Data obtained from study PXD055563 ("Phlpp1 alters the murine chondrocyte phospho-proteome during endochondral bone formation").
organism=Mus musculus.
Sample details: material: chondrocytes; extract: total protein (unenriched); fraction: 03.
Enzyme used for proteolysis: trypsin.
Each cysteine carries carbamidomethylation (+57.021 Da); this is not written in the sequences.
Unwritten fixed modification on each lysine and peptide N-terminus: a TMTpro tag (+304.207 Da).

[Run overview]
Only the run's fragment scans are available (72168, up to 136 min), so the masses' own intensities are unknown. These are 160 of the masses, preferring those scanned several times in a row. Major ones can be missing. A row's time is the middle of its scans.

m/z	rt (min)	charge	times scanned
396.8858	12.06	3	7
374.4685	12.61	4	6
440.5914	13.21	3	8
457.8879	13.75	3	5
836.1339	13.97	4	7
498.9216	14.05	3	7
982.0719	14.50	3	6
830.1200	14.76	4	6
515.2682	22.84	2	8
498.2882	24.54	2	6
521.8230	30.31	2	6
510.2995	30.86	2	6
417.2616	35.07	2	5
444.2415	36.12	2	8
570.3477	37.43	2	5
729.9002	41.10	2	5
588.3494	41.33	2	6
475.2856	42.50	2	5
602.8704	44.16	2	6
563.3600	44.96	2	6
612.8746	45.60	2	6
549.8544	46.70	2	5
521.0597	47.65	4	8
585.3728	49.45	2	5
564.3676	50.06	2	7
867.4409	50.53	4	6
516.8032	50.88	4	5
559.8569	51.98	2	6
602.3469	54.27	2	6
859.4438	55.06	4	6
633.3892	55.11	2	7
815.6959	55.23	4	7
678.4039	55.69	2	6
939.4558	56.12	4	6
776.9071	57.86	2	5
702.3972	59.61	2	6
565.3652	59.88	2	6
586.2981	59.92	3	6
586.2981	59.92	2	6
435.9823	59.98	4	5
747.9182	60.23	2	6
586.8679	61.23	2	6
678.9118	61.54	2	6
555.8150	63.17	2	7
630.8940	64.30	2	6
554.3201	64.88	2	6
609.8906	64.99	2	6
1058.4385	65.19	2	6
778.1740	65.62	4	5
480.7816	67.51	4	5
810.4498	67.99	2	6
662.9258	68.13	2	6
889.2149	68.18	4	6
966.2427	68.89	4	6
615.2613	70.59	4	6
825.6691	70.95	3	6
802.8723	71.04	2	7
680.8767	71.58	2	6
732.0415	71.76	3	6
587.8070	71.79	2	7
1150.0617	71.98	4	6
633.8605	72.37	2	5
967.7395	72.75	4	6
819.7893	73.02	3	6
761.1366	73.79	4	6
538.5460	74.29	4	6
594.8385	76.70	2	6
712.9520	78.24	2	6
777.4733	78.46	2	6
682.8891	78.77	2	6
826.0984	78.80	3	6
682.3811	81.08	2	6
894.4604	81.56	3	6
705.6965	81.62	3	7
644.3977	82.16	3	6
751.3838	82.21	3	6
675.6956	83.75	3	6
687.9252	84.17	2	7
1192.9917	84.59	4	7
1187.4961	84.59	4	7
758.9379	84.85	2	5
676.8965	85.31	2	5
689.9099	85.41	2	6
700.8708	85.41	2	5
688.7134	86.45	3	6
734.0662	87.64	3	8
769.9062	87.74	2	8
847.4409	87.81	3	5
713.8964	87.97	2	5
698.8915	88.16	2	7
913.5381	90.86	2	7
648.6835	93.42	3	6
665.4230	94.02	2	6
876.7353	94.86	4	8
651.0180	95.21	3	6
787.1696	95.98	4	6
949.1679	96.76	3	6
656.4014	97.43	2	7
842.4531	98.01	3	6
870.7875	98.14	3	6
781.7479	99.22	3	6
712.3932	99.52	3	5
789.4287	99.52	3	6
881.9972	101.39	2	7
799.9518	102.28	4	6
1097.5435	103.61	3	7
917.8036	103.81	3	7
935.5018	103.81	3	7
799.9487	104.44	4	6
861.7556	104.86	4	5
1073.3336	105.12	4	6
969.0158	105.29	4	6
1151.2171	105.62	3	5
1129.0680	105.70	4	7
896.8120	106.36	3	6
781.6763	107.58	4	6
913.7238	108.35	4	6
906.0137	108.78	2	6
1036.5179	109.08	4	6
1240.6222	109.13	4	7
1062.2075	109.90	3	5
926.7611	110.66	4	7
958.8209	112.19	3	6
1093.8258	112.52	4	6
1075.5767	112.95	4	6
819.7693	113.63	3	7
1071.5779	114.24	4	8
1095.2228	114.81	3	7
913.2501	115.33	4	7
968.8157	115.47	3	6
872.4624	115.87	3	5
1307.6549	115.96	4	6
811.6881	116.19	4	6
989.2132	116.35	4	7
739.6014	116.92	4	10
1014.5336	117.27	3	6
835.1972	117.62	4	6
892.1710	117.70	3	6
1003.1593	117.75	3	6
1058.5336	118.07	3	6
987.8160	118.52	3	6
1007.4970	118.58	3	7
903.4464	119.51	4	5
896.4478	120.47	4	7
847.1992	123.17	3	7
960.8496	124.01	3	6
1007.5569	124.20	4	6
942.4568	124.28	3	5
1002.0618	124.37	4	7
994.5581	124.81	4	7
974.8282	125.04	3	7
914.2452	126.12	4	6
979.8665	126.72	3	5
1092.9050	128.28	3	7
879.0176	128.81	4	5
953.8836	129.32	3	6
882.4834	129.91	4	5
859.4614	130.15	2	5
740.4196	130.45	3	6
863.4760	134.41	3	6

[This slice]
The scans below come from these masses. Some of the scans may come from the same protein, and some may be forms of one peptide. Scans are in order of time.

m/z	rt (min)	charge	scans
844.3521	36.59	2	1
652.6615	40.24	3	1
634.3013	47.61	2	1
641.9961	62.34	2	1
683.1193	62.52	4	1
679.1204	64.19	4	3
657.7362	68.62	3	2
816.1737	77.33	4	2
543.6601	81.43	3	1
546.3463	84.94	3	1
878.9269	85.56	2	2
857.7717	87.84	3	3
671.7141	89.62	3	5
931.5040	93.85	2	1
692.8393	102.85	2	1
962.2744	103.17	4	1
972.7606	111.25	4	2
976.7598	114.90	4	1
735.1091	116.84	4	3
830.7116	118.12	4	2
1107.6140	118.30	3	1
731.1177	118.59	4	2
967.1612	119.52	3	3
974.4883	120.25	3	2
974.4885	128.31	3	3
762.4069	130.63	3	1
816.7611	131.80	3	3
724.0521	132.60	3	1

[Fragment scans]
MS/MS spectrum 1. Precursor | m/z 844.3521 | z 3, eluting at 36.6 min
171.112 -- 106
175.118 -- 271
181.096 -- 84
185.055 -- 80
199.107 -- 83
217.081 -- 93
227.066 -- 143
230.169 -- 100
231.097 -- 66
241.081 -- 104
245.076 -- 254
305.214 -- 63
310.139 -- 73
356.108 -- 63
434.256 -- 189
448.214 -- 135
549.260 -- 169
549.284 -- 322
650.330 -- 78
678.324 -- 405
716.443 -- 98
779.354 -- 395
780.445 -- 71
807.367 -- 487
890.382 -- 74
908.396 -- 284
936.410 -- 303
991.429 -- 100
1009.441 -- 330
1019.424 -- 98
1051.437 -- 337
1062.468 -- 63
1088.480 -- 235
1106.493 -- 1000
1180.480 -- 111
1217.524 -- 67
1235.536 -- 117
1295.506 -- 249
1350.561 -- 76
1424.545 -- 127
Explained peaks:
175.118,y1
181.096,y3^2+
448.214,y4
549.260,y5
779.354,y7
908.396,y8
1009.441,y9
1106.493,y10
1235.536,y11
1350.561,y12
434.256,b1
549.284,b2
678.324,b3
807.367,b4
936.410,b5
1051.437,b6
1180.480,b7
1295.506,b8
1424.545,b9
890.382,y8-H2O
991.429,y9-H2O
1088.480,y10-H2O
1217.524,y11-H2O
650.330,a3
171.112,int PT-CO
199.107,int PT
217.081,int DE-CO
227.066,int DE-H2O
231.097,int TE
245.076,int DE
305.214,tag ion
Leading candidate: EDEEEDEDEPTETETSGER isolated at M+1 (prob. 99%)

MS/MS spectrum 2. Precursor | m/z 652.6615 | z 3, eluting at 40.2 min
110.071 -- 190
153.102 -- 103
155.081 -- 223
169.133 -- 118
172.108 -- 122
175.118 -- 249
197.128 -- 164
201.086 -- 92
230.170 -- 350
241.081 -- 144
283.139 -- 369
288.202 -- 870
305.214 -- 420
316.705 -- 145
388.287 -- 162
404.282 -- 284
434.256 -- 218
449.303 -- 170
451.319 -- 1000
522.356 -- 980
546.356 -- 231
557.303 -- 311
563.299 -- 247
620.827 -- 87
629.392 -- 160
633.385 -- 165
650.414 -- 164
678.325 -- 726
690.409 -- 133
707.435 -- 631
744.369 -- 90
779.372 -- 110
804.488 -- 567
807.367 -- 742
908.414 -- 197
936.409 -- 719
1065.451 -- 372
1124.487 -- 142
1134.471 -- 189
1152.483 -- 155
Explained peaks:
451.319,y1
522.356,y2
650.414,y3
707.435,y4
804.488,y5
434.256,b1
563.299,b2
678.325,b3
807.367,b4
936.409,b5
1065.451,b6
1152.483,b7
633.385,y3-NH3
690.409,y4-NH3
1134.471,b7-H2O
779.372,a4
908.414,a5
1124.487,a7
155.081,int PG
283.139,int PGQ
305.214,tag ion
Leading candidate: EEDEEESPGQAK (prob. 99%)

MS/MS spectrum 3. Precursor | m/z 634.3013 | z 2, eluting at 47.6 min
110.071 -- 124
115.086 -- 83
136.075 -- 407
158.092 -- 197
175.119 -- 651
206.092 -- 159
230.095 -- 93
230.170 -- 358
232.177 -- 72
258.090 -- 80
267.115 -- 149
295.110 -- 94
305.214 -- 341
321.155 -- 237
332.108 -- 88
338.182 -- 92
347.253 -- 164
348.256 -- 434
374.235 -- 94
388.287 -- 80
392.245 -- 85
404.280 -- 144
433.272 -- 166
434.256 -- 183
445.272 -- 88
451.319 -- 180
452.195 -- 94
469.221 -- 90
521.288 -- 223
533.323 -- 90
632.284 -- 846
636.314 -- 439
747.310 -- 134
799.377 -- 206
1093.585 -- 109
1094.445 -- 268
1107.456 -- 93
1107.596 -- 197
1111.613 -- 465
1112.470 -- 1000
Explained peaks:
175.119,y1
338.182,y2
469.221,y3
632.284,y4
747.310,y5
392.245,b1
521.288,b2
636.314,b3
799.377,b4
158.092,y1-NH3
321.155,y2-NH3
452.195,y3-NH3
267.115,int YM-CO
295.110,int YM
136.075,imm Y
305.214,tag ion
Leading candidate: SEDYMYR (prob. 99%)

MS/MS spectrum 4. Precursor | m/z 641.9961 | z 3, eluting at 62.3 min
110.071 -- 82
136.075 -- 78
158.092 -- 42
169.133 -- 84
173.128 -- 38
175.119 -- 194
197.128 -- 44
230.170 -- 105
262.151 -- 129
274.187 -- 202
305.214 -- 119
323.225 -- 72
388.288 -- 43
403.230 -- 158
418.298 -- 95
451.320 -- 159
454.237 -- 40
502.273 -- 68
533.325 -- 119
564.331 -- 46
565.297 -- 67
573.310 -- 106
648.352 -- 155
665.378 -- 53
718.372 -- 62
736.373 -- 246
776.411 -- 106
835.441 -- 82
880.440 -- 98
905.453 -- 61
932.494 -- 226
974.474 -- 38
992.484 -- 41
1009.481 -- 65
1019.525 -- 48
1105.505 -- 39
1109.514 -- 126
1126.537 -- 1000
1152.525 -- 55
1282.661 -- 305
Explained peaks:
175.119,y1
502.273,y4
573.310,y5
736.373,y6
835.441,y7
932.494,y8
1019.525,y9
418.298,b1
533.325,b2
648.352,b3
776.411,b4
905.453,b5
992.484,b6
158.092,y1-NH3
974.474,b6-H2O
136.075,imm Y
305.214,tag ion
Leading candidate: LDDQESPVYAAQQR (prob. 99%)

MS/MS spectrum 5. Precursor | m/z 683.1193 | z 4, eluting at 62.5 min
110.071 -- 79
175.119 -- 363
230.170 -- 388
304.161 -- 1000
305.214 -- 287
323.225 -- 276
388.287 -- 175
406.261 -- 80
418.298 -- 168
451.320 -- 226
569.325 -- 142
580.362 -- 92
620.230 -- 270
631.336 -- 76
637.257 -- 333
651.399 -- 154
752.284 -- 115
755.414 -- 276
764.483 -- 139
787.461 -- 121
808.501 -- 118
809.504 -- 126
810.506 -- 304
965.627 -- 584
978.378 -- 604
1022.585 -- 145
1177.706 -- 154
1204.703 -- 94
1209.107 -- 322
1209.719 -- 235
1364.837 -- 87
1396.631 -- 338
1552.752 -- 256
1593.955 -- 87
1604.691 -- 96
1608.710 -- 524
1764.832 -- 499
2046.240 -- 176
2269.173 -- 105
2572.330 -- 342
Explained peaks:
175.119,y1
304.161,y2
637.257,y4
752.284,y5
978.378,y7
1552.752,y10
1764.832,y12
418.298,b1
965.627,b3
1177.706,b5
620.230,y4-NH3
787.461,int PDAAK
305.214,tag ion
Leading candidate: IKDPDAAKPEDW[Dioxidation]DER (prob. 90%)

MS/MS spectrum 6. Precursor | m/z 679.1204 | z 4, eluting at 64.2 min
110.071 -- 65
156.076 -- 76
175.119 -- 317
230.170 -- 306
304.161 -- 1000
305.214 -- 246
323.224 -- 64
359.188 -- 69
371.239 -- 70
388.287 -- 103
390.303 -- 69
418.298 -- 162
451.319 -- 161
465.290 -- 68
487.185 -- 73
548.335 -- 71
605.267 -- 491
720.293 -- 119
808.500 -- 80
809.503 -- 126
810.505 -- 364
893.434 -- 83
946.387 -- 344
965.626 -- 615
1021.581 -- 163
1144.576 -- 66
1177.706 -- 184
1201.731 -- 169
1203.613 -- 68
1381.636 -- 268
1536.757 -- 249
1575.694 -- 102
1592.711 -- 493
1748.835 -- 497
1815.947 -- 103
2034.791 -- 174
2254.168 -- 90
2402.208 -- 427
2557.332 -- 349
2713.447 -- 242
Explained peaks: none
Leading candidate: unknown

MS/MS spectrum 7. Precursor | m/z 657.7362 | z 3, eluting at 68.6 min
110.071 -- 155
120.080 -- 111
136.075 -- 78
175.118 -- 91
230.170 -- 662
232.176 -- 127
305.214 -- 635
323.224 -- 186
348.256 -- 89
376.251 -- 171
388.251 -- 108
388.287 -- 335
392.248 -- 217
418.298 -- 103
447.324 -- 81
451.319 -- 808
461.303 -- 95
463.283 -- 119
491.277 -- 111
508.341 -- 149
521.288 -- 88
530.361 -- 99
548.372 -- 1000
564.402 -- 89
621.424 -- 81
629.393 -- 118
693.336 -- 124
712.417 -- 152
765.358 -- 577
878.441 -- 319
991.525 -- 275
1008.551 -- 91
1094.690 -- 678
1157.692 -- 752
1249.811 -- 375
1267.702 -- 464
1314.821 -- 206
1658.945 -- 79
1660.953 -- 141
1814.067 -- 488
Explained peaks:
451.319,y1
548.372,y2
392.248,b1
521.288,b2
765.358,b4
878.441,b5
991.525,b6
712.417,b7^2+
530.361,y2-H2O
305.214,tag ion
Leading candidate: SEEDILKPK (prob. 99%)

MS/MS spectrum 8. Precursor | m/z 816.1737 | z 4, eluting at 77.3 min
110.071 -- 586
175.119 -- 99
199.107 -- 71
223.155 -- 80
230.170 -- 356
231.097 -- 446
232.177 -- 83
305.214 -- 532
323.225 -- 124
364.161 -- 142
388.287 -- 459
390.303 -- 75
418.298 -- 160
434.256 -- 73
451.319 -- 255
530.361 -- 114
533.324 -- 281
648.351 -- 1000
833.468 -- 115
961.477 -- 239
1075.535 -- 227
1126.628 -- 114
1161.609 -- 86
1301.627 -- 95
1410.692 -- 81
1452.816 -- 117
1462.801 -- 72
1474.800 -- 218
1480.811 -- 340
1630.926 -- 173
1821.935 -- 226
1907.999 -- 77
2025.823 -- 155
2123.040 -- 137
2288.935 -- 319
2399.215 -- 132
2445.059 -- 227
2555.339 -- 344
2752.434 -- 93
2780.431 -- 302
Explained peaks:
231.097,y2
418.298,b1
533.324,b2
648.351,b3
961.477,b6
1480.811,b8
1821.935,b11
2123.040,b13
2555.339,b14
2399.215,y15-NH3
1462.801,b8-H2O
390.303,a1
1452.816,a8
199.107,int PT
364.161,int PEH
530.361,int KP
833.468,int PTDSK
1075.535,int PEDWDK
110.071,imm H
305.214,tag ion
Leading candidate: IDDPTDSKPEDWDKPEHIPD (prob. 90%)

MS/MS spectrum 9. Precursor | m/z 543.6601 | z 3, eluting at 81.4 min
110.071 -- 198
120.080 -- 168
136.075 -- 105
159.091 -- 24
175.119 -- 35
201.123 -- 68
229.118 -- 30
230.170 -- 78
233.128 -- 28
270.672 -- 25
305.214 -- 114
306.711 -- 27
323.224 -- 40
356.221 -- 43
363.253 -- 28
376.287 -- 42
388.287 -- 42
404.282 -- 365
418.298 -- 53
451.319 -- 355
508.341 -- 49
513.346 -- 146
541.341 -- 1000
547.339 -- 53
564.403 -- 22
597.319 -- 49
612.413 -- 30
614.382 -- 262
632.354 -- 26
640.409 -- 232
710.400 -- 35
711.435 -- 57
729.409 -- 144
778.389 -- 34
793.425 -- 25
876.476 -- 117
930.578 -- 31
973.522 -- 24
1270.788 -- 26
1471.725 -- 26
Explained peaks:
451.319,y1
614.382,y2
729.409,y3
876.476,y4
404.282,b1
541.341,b2
640.409,b3
376.287,a1
513.346,a2
612.413,a3
110.071,imm H
120.080,imm F
136.075,imm Y
305.214,tag ion
Leading candidate: VHVIFN[Deamidated]YK (prob. 99%)

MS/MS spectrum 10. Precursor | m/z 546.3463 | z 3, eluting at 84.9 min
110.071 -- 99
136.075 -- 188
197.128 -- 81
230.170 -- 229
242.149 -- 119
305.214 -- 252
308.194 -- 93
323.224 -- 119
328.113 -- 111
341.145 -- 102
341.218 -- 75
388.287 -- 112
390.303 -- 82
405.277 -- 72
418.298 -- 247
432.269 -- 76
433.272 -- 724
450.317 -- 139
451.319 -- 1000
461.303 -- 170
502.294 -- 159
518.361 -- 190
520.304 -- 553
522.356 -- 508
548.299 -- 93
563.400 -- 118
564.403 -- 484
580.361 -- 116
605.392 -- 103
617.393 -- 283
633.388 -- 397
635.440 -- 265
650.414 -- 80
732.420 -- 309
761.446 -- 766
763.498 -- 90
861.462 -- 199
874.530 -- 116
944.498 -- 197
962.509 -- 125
Explained peaks:
451.319,y1
522.356,y2
635.440,y3
763.498,y4
520.304,b3
633.388,b4
761.446,b5
874.530,b6
502.294,b3-H2O
605.392,a4
242.149,int LQ
305.214,tag ion
Leading candidate: GGTLQIQLAK (prob. 99%)

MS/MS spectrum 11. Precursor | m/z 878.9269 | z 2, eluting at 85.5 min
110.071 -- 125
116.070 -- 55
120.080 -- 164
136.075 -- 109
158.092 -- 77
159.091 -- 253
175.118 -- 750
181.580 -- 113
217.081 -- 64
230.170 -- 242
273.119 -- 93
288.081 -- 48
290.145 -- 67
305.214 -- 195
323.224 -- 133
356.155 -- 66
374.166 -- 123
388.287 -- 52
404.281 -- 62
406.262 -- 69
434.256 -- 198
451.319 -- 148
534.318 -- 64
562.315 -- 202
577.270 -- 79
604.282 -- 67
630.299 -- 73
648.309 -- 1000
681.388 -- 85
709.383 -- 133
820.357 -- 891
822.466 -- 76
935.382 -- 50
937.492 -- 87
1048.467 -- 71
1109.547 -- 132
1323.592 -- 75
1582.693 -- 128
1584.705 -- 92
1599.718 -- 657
Explained peaks:
175.118,y1
290.145,y2
577.270,y4
648.309,y5
820.357,y7
935.382,y8
1048.467,y9
1323.592,y11
434.256,b1
562.315,b2
709.383,b3
822.466,b4
937.492,b5
1109.547,b7
158.092,y1-NH3
273.119,y2-NH3
374.166,y3-NH3
630.299,y5-H2O
406.262,a1
534.318,a2
681.388,a3
217.081,int TN[Deamidated]
288.081,int DGD
120.080,imm F
159.091,imm W
305.214,tag ion
Leading candidate: EQFLDGDAWTN[Deamidated]R (prob. 99%)

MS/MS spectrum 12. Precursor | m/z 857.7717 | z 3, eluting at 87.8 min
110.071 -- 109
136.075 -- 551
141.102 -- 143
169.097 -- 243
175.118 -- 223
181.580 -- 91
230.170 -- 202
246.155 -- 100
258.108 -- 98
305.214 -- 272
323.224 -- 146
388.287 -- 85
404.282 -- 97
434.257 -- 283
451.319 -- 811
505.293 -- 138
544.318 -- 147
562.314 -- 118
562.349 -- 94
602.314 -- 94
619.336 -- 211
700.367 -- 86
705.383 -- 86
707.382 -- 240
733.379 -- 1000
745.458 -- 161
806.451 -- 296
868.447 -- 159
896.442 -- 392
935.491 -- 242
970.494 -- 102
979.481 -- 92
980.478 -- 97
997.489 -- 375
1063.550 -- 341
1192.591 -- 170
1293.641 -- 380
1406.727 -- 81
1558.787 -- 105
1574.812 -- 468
Explained peaks:
175.118,y1
246.155,y2
544.318,y5
707.382,y6
806.451,y7
935.491,y8
1063.550,y9
1192.591,y10
1293.641,y11
1406.727,y12
1574.812,y14
434.257,b1
505.293,b2
562.314,b3
619.336,b4
733.379,b5
896.442,b6
997.489,b7
979.481,b7-H2O
705.383,a5
868.447,a6
141.102,int PA-CO
169.097,int PA
258.108,int EQ
136.075,imm Y
305.214,tag ion
980.478,b7-H2O isotope
Leading candidate: EAGGNYTPALTEQEVYAQVAR (prob. 99%)

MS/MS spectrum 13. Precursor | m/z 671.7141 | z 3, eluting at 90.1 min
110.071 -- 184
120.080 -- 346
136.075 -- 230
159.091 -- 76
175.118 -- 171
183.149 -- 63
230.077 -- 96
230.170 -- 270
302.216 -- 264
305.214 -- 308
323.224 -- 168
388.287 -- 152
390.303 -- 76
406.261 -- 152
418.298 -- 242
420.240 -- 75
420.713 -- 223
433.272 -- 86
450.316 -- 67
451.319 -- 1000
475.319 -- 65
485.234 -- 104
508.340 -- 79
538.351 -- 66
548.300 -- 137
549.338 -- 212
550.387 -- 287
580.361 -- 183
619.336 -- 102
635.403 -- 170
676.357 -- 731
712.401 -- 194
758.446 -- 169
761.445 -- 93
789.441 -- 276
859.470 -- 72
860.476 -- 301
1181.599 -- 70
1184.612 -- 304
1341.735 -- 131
Explained peaks:
451.319,y1
550.387,y2
420.240,b1
548.300,b3
619.336,b4
676.357,b5
789.441,b6
860.476,b7
1184.612,b10-H2O
761.445,a6
230.077,int ND
120.080,imm F
305.214,tag ion
Leading candidate: DAGAGIALNDNFVK (prob. 99%)

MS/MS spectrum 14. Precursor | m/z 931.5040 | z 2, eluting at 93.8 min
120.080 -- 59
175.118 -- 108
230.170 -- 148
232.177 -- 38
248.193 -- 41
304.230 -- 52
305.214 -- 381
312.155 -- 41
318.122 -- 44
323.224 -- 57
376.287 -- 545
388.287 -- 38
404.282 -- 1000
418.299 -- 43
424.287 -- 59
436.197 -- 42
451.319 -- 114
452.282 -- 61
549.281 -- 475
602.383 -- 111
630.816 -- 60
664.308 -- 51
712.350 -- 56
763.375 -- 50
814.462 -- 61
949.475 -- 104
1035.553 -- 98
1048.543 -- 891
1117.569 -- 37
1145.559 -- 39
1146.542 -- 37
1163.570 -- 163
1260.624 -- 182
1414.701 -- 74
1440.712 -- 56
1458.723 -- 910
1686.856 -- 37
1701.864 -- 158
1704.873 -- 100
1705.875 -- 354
Explained peaks:
175.118,y1
436.197,y3
549.281,y4
664.308,y5
763.375,y6
949.475,y8
1048.543,y9
1163.570,y10
1260.624,y11
630.816,y11^2+
1458.723,y13
404.282,b1
602.383,b3
814.462,b5
318.122,y2-NH3
1145.559,y10-H2O
1146.542,y10-NH3
1440.712,y13-H2O
376.287,a1
312.155,int PN[Deamidated]V
305.214,tag ion
Leading candidate: VPTPN[Deamidated]VSVVDLTCR (prob. 99%)

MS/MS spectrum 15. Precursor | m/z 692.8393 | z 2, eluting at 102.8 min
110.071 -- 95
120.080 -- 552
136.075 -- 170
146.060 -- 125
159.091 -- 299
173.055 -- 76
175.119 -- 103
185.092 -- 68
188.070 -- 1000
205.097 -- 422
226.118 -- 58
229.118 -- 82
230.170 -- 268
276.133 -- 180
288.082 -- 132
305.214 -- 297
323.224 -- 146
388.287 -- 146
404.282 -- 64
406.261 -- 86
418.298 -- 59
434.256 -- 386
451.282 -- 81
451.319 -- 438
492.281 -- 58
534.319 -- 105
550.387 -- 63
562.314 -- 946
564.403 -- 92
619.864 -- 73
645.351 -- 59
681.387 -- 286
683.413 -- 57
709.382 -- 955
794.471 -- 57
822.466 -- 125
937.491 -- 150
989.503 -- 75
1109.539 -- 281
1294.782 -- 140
Relative to scan 11, the neutral mass is about 372.18 Da lighter. Recurring here: scan 11's b1, b2, b3, b4, b5 and b7. Shifted by that mass: that scan's y4 to 205.097 (y1 here), y5 to 276.133 (y2 here).
Explained peaks:
205.097,y1
276.133,y2
434.256,b1
562.314,b2
709.382,b3
822.466,b4
937.491,b5
1109.539,b7
406.261,a1
534.319,a2
681.387,a3
794.471,a4
173.055,int DG
229.118,int LD
288.082,int DGD
120.080,imm F
159.091,imm W
305.214,tag ion
Leading candidate: EQFLDGDAW (prob. 99%)

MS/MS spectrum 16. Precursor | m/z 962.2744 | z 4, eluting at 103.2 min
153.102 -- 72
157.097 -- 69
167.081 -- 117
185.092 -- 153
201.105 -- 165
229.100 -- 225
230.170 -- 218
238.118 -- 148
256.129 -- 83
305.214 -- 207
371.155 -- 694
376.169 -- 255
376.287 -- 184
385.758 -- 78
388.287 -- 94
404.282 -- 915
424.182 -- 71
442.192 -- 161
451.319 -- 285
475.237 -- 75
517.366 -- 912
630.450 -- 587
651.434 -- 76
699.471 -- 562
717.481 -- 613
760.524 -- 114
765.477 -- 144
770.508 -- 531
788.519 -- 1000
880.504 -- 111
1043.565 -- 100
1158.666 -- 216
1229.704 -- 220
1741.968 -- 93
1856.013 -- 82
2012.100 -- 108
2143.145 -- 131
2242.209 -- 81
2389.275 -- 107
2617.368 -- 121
Explained peaks:
451.319,y1
651.434,y3
765.477,y4
880.504,y5
1043.565,y6
1741.968,y9
1856.013,y10
2012.100,y12
2143.145,y13
2389.275,y15
2617.368,y17
404.282,b1
517.366,b2
630.450,b3
717.481,b4
788.519,b5
1158.666,b9
1229.704,b10
699.471,b4-H2O
770.508,b5-H2O
376.287,a1
760.524,a5
157.097,int GV
167.081,int PS-H2O
185.092,int PS
201.105,int PM-CO
229.100,int PM
238.118,int SAP-H2O
256.129,int SAP
371.155,int PSAD
376.169,int PMF
442.192,int PSADA
475.237,int PMFV
305.214,tag ion
Leading candidate: VIISAPSADAPMFVMGVNHEKYDNSLK (prob. 99%)

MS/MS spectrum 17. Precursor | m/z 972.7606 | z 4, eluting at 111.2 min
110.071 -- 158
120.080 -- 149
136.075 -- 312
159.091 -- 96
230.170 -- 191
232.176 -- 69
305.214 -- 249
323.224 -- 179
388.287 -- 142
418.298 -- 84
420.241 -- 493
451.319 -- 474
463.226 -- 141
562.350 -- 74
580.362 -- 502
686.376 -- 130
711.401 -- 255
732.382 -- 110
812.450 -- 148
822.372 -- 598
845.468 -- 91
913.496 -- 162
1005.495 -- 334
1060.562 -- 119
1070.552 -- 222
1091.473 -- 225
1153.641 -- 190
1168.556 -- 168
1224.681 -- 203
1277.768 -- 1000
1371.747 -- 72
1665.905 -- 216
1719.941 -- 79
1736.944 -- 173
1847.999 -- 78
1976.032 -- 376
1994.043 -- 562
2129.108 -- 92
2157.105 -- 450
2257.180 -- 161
Explained peaks:
451.319,y1
580.362,y2
711.401,y3
812.450,y4
913.496,y5
1060.562,y6
420.241,b1
732.382,b4
845.468,b5
1277.768,b6
1665.905,b9
1736.944,b10
1994.043,b13
2157.105,b14
562.350,y2-H2O
1976.032,b13-H2O
1070.552,b14-NH3^2+
2129.108,a14
120.080,imm F
136.075,imm Y
159.091,imm W
305.214,tag ion
Leading candidate: DPTNIKW[Oxidation]GEAGAEYVVESTGVFTTMEK (prob. 99%)

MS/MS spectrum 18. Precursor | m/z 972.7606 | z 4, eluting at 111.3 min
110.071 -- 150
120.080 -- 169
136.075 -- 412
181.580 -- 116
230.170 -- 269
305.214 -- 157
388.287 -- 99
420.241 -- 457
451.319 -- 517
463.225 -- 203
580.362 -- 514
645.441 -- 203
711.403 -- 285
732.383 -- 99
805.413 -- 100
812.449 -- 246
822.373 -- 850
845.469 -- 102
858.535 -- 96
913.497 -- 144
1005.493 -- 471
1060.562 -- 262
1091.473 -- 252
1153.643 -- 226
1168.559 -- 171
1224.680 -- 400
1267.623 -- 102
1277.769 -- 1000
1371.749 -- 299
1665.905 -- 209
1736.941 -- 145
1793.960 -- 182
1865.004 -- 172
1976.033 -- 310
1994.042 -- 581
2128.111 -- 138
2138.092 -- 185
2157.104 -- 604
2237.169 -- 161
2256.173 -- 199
The same precursor as scan 17 and at about the same time. Recurring here: scan 17's b13, b14, y1, y2, y3, y4, y5 and y6.
Explained peaks:
451.319,y1
580.362,y2
711.403,y3
812.449,y4
913.497,y5
1060.562,y6
420.241,b1
732.383,b4
845.469,b5
1277.769,b6
1665.905,b9
1736.941,b10
1793.960,b11
1865.004,b12
1994.042,b13
2157.104,b14
2256.173,b15
1976.033,b13-H2O
858.535,int PTNIK
120.080,imm F
136.075,imm Y
305.214,tag ion
Leading candidate: DPTNIKW[Oxidation]GEAGAEYVVESTGVFTTMEK (prob. 99%)

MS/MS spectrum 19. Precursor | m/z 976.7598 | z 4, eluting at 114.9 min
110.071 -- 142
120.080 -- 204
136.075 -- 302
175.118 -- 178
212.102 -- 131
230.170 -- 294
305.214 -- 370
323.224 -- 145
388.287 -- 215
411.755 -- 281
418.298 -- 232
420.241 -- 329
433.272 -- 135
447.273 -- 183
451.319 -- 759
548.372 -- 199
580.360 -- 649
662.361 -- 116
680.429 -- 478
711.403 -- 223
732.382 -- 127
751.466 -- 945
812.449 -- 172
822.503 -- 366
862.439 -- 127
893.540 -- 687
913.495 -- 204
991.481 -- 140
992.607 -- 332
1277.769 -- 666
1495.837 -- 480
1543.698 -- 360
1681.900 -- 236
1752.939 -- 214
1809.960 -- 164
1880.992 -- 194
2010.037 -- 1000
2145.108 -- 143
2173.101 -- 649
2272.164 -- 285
Compared with scan 17, the neutral mass is about 16.00 Da heavier. Recurring here: scan 17's b1, b4, b6, y1, y2, y3, y4 and y5. Moved by the same mass: scan 17's b9 to 1681.900, b10 to 1752.939, b13 to 2010.037, b14 to 2173.101.
Explained peaks:
451.319,y1
580.360,y2
711.403,y3
812.449,y4
913.495,y5
420.241,b1
732.382,b4
1277.769,b6
1495.837,b7
1681.900,b9
1752.939,b10
1809.960,b11
1880.992,b12
2010.037,b13
2173.101,b14
2272.164,b15
2145.108,a14
120.080,imm F
136.075,imm Y
305.214,tag ion
Leading candidate: DPTNIKW[Dioxidation]GEAGAEYVVESTGVFTTMEK (prob. 90%)

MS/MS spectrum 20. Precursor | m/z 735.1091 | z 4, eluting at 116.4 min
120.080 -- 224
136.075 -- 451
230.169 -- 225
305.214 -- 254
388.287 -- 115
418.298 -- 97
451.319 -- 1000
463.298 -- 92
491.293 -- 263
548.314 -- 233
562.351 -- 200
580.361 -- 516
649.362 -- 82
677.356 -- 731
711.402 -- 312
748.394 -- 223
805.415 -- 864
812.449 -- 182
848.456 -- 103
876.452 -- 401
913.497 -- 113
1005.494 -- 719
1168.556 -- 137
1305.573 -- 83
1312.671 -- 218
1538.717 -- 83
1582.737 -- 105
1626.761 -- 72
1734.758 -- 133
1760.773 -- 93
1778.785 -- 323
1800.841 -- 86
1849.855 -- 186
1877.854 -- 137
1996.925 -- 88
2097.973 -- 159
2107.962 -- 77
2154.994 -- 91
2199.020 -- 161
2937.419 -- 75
Relative to scan 17, the neutral mass is about 950.61 Da lighter. The peaks in common include that scan's y1, y2, y3, y4 and y5.
Explained peaks:
451.319,y1
580.361,y2
711.402,y3
812.449,y4
913.497,y5
491.293,b1
548.314,b2
677.356,b3
748.394,b4
805.415,b5
876.452,b6
1005.494,b7
1168.556,b8
1778.785,b14
1877.854,b15
562.351,y2-H2O
1760.773,b14-H2O
2107.962,b17-H2O
463.298,a1
649.362,a3
848.456,a6
1849.855,a15
2937.419,parent
120.080,imm F
136.075,imm Y
305.214,tag ion
Leading candidate: WGEAGAEYVVESTGVFTTMEK with a calcium ion in place of two protons (+37.947 Da) (unlocalised) (prob. 90%)

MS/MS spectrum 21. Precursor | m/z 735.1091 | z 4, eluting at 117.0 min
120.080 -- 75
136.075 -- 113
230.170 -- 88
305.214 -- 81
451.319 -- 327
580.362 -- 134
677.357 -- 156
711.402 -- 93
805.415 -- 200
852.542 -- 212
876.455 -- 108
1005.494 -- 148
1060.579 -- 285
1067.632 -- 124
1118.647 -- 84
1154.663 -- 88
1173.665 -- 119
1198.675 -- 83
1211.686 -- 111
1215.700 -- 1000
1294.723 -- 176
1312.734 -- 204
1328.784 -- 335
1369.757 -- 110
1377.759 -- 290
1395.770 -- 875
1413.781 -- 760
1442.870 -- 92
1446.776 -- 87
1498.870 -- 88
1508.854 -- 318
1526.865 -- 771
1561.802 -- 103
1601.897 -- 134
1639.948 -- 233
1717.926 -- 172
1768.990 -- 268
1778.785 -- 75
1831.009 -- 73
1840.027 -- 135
Explained peaks:
451.319,y1
580.362,y2
711.402,y3
677.357,b3
805.415,b5
876.455,b6
1005.494,b7
1778.785,b14
120.080,imm F
136.075,imm Y
305.214,tag ion
Leading candidate: WGEAGAEYVVESTGVFTTMEK with a calcium ion in place of two protons (+37.947 Da); the site is not settled (prob. 40%)

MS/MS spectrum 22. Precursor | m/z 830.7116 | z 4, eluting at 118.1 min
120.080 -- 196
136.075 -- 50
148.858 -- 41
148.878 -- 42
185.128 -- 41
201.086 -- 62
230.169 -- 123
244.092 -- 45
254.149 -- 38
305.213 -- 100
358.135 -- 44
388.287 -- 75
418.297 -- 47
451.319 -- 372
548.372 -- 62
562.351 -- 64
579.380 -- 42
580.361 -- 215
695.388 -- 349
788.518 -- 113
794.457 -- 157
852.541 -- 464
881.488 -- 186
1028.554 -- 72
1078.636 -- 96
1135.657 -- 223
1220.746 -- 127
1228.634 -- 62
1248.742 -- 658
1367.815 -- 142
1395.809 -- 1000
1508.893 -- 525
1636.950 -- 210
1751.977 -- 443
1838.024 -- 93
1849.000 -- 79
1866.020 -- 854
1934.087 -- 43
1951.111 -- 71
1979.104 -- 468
Explained peaks:
451.319,y1
580.361,y2
695.388,y3
794.457,y4
881.488,y5
1028.554,y6
1228.634,y8
852.541,b2
1078.636,b4
1135.657,b5
1248.742,b6
1395.809,b7
1508.893,b8
1636.950,b9
1751.977,b10
1866.020,b11
1979.104,b12
562.351,y2-H2O
1849.000,b11-NH3
1220.746,a6
1367.815,a7
1838.024,a11
1951.111,a12
185.128,int IA
201.086,int AE
244.092,int QD
358.135,int QDN
120.080,imm F
305.213,tag ion
Leading candidate: KDPEGLFLQDNIIAEFSVDEK (prob. 99%)

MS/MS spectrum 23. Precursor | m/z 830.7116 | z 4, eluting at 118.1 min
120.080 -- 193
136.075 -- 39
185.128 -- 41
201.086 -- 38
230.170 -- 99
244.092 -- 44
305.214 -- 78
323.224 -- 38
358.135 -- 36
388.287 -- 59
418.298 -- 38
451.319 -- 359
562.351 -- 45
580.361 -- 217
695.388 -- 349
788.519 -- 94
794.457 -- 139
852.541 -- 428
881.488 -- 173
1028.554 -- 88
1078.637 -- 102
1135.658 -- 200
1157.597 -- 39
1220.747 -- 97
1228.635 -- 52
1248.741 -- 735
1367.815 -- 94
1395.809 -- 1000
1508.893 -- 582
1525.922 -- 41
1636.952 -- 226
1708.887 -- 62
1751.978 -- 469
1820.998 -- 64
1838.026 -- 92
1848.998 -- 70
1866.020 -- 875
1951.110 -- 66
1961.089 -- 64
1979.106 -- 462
The same precursor as scan 22 and at about the same time. The peaks in common include that scan's b12, y1, y2, y3, y4, y5, y6 and y8.
Explained peaks:
451.319,y1
580.361,y2
695.388,y3
794.457,y4
881.488,y5
1028.554,y6
1157.597,y7
1228.635,y8
852.541,b2
1078.637,b4
1135.658,b5
1248.741,b6
1395.809,b7
1508.893,b8
1636.952,b9
1751.978,b10
1866.020,b11
1979.106,b12
562.351,y2-H2O
1848.998,b11-NH3
1961.089,b12-H2O
1220.747,a6
1367.815,a7
1838.026,a11
1951.110,a12
185.128,int IA
201.086,int AE
244.092,int QD
358.135,int QDN
120.080,imm F
305.214,tag ion
Leading candidate: KDPEGLFLQDNIIAEFSVDEK (prob. 99%)

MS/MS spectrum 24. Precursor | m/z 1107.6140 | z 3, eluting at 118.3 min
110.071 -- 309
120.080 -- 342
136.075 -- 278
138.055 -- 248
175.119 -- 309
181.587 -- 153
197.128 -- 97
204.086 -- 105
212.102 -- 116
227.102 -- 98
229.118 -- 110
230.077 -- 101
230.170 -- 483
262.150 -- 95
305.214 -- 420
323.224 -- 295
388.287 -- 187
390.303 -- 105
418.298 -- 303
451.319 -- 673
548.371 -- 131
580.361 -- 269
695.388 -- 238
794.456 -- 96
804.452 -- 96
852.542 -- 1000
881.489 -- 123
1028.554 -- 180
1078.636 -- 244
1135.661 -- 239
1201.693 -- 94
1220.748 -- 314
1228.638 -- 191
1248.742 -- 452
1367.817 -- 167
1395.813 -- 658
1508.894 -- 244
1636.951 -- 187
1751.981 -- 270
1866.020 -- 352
Explained peaks:
451.319,y1
580.361,y2
695.388,y3
794.456,y4
881.489,y5
1028.554,y6
1228.638,y8
852.542,b2
1078.636,b4
1135.661,b5
1248.742,b6
1395.813,b7
1508.894,b8
1636.951,b9
1751.981,b10
1866.020,b11
1220.748,a6
1367.817,a7
227.102,int PE
230.077,int DN
120.080,imm F
305.214,tag ion
Leading candidate: KDPEGLFLQDNIIAEFSVDEK isolated at M+1 (prob. 99%)

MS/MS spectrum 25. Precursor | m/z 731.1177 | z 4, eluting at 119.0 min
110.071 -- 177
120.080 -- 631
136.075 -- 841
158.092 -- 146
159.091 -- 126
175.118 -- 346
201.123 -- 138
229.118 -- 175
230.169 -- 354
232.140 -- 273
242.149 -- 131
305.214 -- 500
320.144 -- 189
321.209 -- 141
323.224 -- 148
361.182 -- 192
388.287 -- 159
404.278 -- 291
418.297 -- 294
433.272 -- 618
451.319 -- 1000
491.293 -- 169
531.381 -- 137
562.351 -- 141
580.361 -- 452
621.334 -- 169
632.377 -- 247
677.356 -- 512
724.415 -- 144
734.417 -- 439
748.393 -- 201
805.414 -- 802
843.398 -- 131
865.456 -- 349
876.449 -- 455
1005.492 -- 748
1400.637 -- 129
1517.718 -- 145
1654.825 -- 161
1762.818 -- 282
Against scan 20, the neutral mass is about 15.97 Da lighter. Recurring here: scan 20's b1, b3, b4, b5, b6, b7, y1 and y2. Shifted by that mass: scan 20's b14 to 1762.818.
Explained peaks:
451.319,y1
580.361,y2
1654.825,y12
491.293,b1
677.356,b3
748.393,b4
805.414,b5
876.449,b6
1005.492,b7
1517.718,b11
1762.818,b14
562.351,y2-H2O
120.080,imm F
136.075,imm Y
159.091,imm W
305.214,tag ion
Leading candidate: WGEAGAEYVVESTGVFTTMEK plus a sodium ion in place of a proton (+21.982 Da), site not determined (prob. 90%)

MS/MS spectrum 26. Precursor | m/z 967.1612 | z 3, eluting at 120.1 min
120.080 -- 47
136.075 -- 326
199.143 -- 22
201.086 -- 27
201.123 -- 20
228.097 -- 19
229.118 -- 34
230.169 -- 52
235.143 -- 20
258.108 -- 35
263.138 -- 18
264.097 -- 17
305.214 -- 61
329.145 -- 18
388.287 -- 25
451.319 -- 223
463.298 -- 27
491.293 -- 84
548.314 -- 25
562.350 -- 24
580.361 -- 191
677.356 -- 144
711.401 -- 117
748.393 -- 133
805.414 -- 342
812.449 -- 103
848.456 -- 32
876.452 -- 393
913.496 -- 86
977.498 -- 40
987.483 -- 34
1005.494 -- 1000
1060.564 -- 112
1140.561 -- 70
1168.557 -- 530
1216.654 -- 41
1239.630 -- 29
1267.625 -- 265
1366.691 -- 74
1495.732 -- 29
Compared with scan 25, this peptide measures about 21.98 Da lighter. Recurring here: scan 25's b1, b3, b4, b5, b6, b7, y1 and y2. Moved by the same mass: that scan's b11 to 1495.732.
Explained peaks:
451.319,y1
580.361,y2
711.401,y3
812.449,y4
913.496,y5
1060.564,y6
1216.654,y8
491.293,b1
548.314,b2
677.356,b3
748.393,b4
805.414,b5
876.452,b6
1005.494,b7
1168.557,b8
1267.625,b9
1366.691,b10
1495.732,b11
562.350,y2-H2O
987.483,b7-H2O
463.298,a1
848.456,a6
977.498,a7
1140.561,a8
1239.630,a9
199.143,int VV
201.086,int EA
201.123,int VE-CO
229.118,int VE
235.143,int YV-CO
258.108,int GEA
263.138,int YV
329.145,int EAGA
120.080,imm F
136.075,imm Y
305.214,tag ion
Leading candidate: WGEAGAEYVVESTGVFTTMEK (prob. 99%)

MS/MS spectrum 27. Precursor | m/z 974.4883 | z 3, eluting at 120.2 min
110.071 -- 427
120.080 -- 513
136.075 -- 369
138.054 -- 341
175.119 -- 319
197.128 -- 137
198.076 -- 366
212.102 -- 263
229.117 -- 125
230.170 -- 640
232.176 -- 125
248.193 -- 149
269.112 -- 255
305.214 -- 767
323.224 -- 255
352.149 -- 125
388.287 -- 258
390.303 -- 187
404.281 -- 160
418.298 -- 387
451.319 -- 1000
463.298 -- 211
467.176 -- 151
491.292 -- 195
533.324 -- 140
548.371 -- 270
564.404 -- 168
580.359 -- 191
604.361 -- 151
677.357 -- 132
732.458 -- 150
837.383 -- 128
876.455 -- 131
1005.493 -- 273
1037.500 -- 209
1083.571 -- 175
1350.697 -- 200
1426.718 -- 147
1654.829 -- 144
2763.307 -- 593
Explained peaks:
451.319,y1
580.359,y2
1654.829,y12
491.292,b1
677.357,b3
876.455,b6
1005.493,b7
463.298,a1
120.080,imm F
136.075,imm Y
305.214,tag ion
Leading candidate: WGEAGAEYVVESTGVFTTMEK and a sodium ion in place of a proton (+21.982 Da), position not fixed by the fragments (prob. 40%)

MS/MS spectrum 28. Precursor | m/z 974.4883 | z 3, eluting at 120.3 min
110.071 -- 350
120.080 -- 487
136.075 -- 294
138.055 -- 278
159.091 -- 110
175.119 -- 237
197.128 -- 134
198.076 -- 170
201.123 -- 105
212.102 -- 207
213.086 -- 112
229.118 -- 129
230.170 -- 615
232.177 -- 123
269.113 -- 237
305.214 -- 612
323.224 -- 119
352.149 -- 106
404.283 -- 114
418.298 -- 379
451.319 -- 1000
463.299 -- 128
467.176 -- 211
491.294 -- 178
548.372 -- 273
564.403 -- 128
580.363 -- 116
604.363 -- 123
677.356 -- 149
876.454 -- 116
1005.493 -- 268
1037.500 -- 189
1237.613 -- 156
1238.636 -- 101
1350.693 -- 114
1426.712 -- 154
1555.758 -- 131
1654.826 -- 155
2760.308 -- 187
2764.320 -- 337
Explained peaks:
451.319,y1
1238.636,y8
1426.712,y10
1555.758,y11
1654.826,y12
491.294,b1
677.356,b3
876.454,b6
1005.493,b7
463.299,a1
120.080,imm F
136.075,imm Y
159.091,imm W
305.214,tag ion
Leading candidate: WGEAGAEYVVESTGVFTTMEK, carrying a sodium ion in place of a proton (+21.982 Da) at an undetermined site (prob. 40%)

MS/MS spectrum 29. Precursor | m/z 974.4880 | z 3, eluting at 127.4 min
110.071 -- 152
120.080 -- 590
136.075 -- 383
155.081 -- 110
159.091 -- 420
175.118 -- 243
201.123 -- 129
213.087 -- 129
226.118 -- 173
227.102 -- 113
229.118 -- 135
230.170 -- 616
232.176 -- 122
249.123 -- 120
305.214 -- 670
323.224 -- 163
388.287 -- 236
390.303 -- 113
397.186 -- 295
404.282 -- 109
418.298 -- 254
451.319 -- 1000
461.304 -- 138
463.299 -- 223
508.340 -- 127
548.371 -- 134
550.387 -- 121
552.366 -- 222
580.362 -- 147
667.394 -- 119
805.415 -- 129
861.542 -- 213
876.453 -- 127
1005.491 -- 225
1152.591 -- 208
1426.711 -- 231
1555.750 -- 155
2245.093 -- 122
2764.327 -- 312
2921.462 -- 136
Explained peaks:
451.319,y1
1426.711,y10
1555.750,y11
2245.093,y18
805.415,b5
876.453,b6
1005.491,b7
463.299,a1
120.080,imm F
136.075,imm Y
159.091,imm W
305.214,tag ion
Leading candidate: WGEAGAEYVVESTGVFTTMEK, carrying a sodium ion in place of a proton (+21.982 Da) at an undetermined site (prob. 40%)

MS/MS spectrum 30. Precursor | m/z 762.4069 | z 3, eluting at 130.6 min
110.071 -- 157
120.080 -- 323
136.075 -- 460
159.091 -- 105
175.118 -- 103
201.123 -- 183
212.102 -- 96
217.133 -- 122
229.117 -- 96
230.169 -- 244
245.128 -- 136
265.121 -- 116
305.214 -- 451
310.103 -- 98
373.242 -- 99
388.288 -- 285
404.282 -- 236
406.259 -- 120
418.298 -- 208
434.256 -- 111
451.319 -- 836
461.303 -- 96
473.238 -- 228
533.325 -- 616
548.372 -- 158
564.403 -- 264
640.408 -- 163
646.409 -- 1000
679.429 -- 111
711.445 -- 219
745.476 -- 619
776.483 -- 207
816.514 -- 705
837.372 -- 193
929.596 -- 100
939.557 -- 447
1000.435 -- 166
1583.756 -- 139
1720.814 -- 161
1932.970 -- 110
Explained peaks:
265.121,y2
404.282,b1
533.325,b2
646.409,b3
745.476,b4
816.514,b5
929.596,b6
201.123,y2-CH4SO
217.133,int PF-CO
229.117,int ID
245.128,int PF
473.238,int DPFI
120.080,imm F
136.075,imm Y
305.214,tag ion
Leading candidate: VEIVAINDPFIDLNYM[Oxidation]V (prob. 85%)

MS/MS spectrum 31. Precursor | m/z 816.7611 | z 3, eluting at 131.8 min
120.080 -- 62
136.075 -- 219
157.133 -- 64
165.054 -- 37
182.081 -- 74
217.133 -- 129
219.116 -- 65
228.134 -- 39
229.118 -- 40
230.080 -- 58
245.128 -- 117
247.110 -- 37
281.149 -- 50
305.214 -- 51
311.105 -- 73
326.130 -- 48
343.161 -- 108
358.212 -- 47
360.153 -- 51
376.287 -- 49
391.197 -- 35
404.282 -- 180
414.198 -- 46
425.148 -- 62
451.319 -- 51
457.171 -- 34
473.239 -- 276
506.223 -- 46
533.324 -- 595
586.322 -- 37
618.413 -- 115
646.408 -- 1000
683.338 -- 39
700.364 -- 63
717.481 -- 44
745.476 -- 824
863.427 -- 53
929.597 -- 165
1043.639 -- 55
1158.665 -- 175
Against scan 30, the neutral mass is about 163.06 Da heavier. The peaks in common include that scan's b1, b2, b3, b4 and b6.
Explained peaks:
182.081,y1
281.149,y2
404.282,b1
533.324,b2
646.408,b3
745.476,b4
929.597,b6
1043.639,b7
1158.665,b8
376.287,a1
618.413,a3
717.481,a4
217.133,int PF-CO
219.116,int M[Oxidation]V-CO
228.134,int IN
229.118,int ID
245.128,int PF
247.110,int M[Oxidation]V
311.105,int YM[Oxidation]
343.161,int IND
358.212,int PFI
360.153,int DPF
391.197,int LNY
414.198,int AIND
425.148,int NYM[Oxidation]
473.239,int DPFI
506.223,int DLNY
586.322,int PFIDL
700.364,int PFIDLN
120.080,imm F
136.075,imm Y
305.214,tag ion
Leading candidate: VEIVAINDPFIDLNYM[Oxidation]VY (prob. 75%) / VEIVAINDP[Oxidation]FIDLNYMVY (prob. 25%)

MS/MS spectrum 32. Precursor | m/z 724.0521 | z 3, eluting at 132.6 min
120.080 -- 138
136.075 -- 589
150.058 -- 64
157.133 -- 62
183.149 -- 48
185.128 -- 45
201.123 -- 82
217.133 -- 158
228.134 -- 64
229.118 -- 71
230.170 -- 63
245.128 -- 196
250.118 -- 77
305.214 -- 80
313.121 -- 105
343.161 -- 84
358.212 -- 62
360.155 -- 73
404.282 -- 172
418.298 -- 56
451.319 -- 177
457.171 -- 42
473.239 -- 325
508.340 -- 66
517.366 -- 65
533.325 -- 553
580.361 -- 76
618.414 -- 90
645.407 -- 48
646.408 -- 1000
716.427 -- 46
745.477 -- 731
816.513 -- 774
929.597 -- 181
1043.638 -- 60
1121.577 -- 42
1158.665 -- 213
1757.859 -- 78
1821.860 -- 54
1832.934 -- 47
Against scan 30, the neutral mass is about 115.06 Da lighter. The peaks in common include scan 30's b1, b2, b3, b4, b5 and b6. Shifted by that mass: that scan's y2 to 150.058 (y1 here).
Explained peaks:
150.058,y1
313.121,y2
404.282,b1
533.325,b2
646.408,b3
745.477,b4
816.513,b5
929.597,b6
1043.638,b7
1158.665,b8
618.414,a3
157.133,int AI-CO
185.128,int AI
201.123,int ID-CO
217.133,int PF-CO
228.134,int IN
229.118,int ID
245.128,int PF
343.161,int IND
358.212,int PFI
360.155,int DPF
473.239,int DPFI
120.080,imm F
136.075,imm Y
305.214,tag ion
Leading candidate: VEIVAINDPFIDLNYM (prob. 99%)

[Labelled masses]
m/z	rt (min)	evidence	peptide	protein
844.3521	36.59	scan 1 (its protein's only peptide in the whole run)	EDEEEDEDEPTETETSGER isolated at M+1	Akt1s1 (rests on one peptide)
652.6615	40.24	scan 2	EEDEEESPGQAK	Calr
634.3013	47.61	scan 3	SEDYMYR	Sin3a (or a close relative)
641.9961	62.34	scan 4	LDDQESPVYAAQQR	Sin3a
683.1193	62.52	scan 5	IKDPDAAKPEDW[Dioxidation]DER	Calr
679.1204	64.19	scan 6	no label	-
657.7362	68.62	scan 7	SEEDILKPK	Nol8
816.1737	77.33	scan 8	IDDPTDSKPEDWDKPEHIPD	Calr
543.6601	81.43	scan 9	VHVIFN[Deamidated]YK	Calr
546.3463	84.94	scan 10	GGTLQIQLAK	Nol8
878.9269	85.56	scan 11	EQFLDGDAWTN[Deamidated]R	Calr
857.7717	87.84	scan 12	EAGGNYTPALTEQEVYAQVAR	Sin3a
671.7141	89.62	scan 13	DAGAGIALNDNFVK	Gapdh
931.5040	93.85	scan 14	VPTPN[Deamidated]VSVVDLTCR	Gapdh (or a close relative)
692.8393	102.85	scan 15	EQFLDGDAW	Calr
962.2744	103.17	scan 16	VIISAPSADAPMFVMGVNHEKYDNSLK	Gapdh
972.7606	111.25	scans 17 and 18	DPTNIKW[Oxidation]GEAGAEYVVESTGVFTTMEK	Gapdh
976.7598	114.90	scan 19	DPTNIKW[Dioxidation]GEAGAEYVVESTGVFTTMEK	Gapdh
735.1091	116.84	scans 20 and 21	WGEAGAEYVVESTGVFTTMEK + a calcium ion in place of two protons (+37.947 Da) (site open)	Gapdh
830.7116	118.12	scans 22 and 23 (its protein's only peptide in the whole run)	KDPEGLFLQDNIIAEFSVDEK	Rbp4 (rests on one peptide)
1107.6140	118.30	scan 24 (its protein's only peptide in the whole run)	KDPEGLFLQDNIIAEFSVDEK isolated at M+1	Rbp4 (rests on one peptide)
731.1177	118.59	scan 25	WGEAGAEYVVESTGVFTTMEK, carrying a sodium ion in place of a proton (+21.982 Da) at an undetermined site	Gapdh
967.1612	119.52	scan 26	WGEAGAEYVVESTGVFTTMEK	Gapdh
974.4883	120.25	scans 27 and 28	WGEAGAEYVVESTGVFTTMEK with a sodium ion in place of a proton (+21.982 Da) (unlocalised) (only a guess)	Gapdh, if the peptide is right
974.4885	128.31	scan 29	WGEAGAEYVVESTGVFTTMEK and a sodium ion in place of a proton (+21.982 Da), position not fixed by the fragments (only a guess)	Gapdh, if the peptide is right
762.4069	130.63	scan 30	VEIVAINDPFIDLNYM[Oxidation]V	Gapdh
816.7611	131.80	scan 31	VEIVAINDPFIDLNYM[Oxidation]VY (site uncertain)	Gapdh
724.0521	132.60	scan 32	VEIVAINDPFIDLNYM	Gapdh

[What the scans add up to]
- Scans 2, 5, 8, 9, 11 and 15: 6 peptides of Calreticulin (Calr, P14211). These scans cover residues 25-36, 144-151, 208-222, 225-244 and 402-413 of its 416 residues.
- Scans 3, 4 and 12: 3 peptides of Paired amphipathic helix protein Sin3a (Sin3a, Q60520). These scans cover residues 5-18, 344-364 and 1183-1189 of its 1274 residues. 1 of the peptides could also come from a close relative.
- Scans 7 and 10: 2 peptides of Nucleolar protein 8 (Nol8, Q3UHX0). These scans cover residues 79-88 and 538-546 of its 1147 residues.
- Scans 13, 14, 16, 17, 18, 19, 20, 25, 26, 30, 31 and 32: 8 peptides of Glyceraldehyde-3-phosphate dehydrogenase (Gapdh, P16858). These scans cover residues 26-43, 79-105, 117-143, 233-246 and 294-307 of its 333 residues. 1 of the peptides could also come from a close relative. Scans 21, 27, 28 and 29 may belong here too.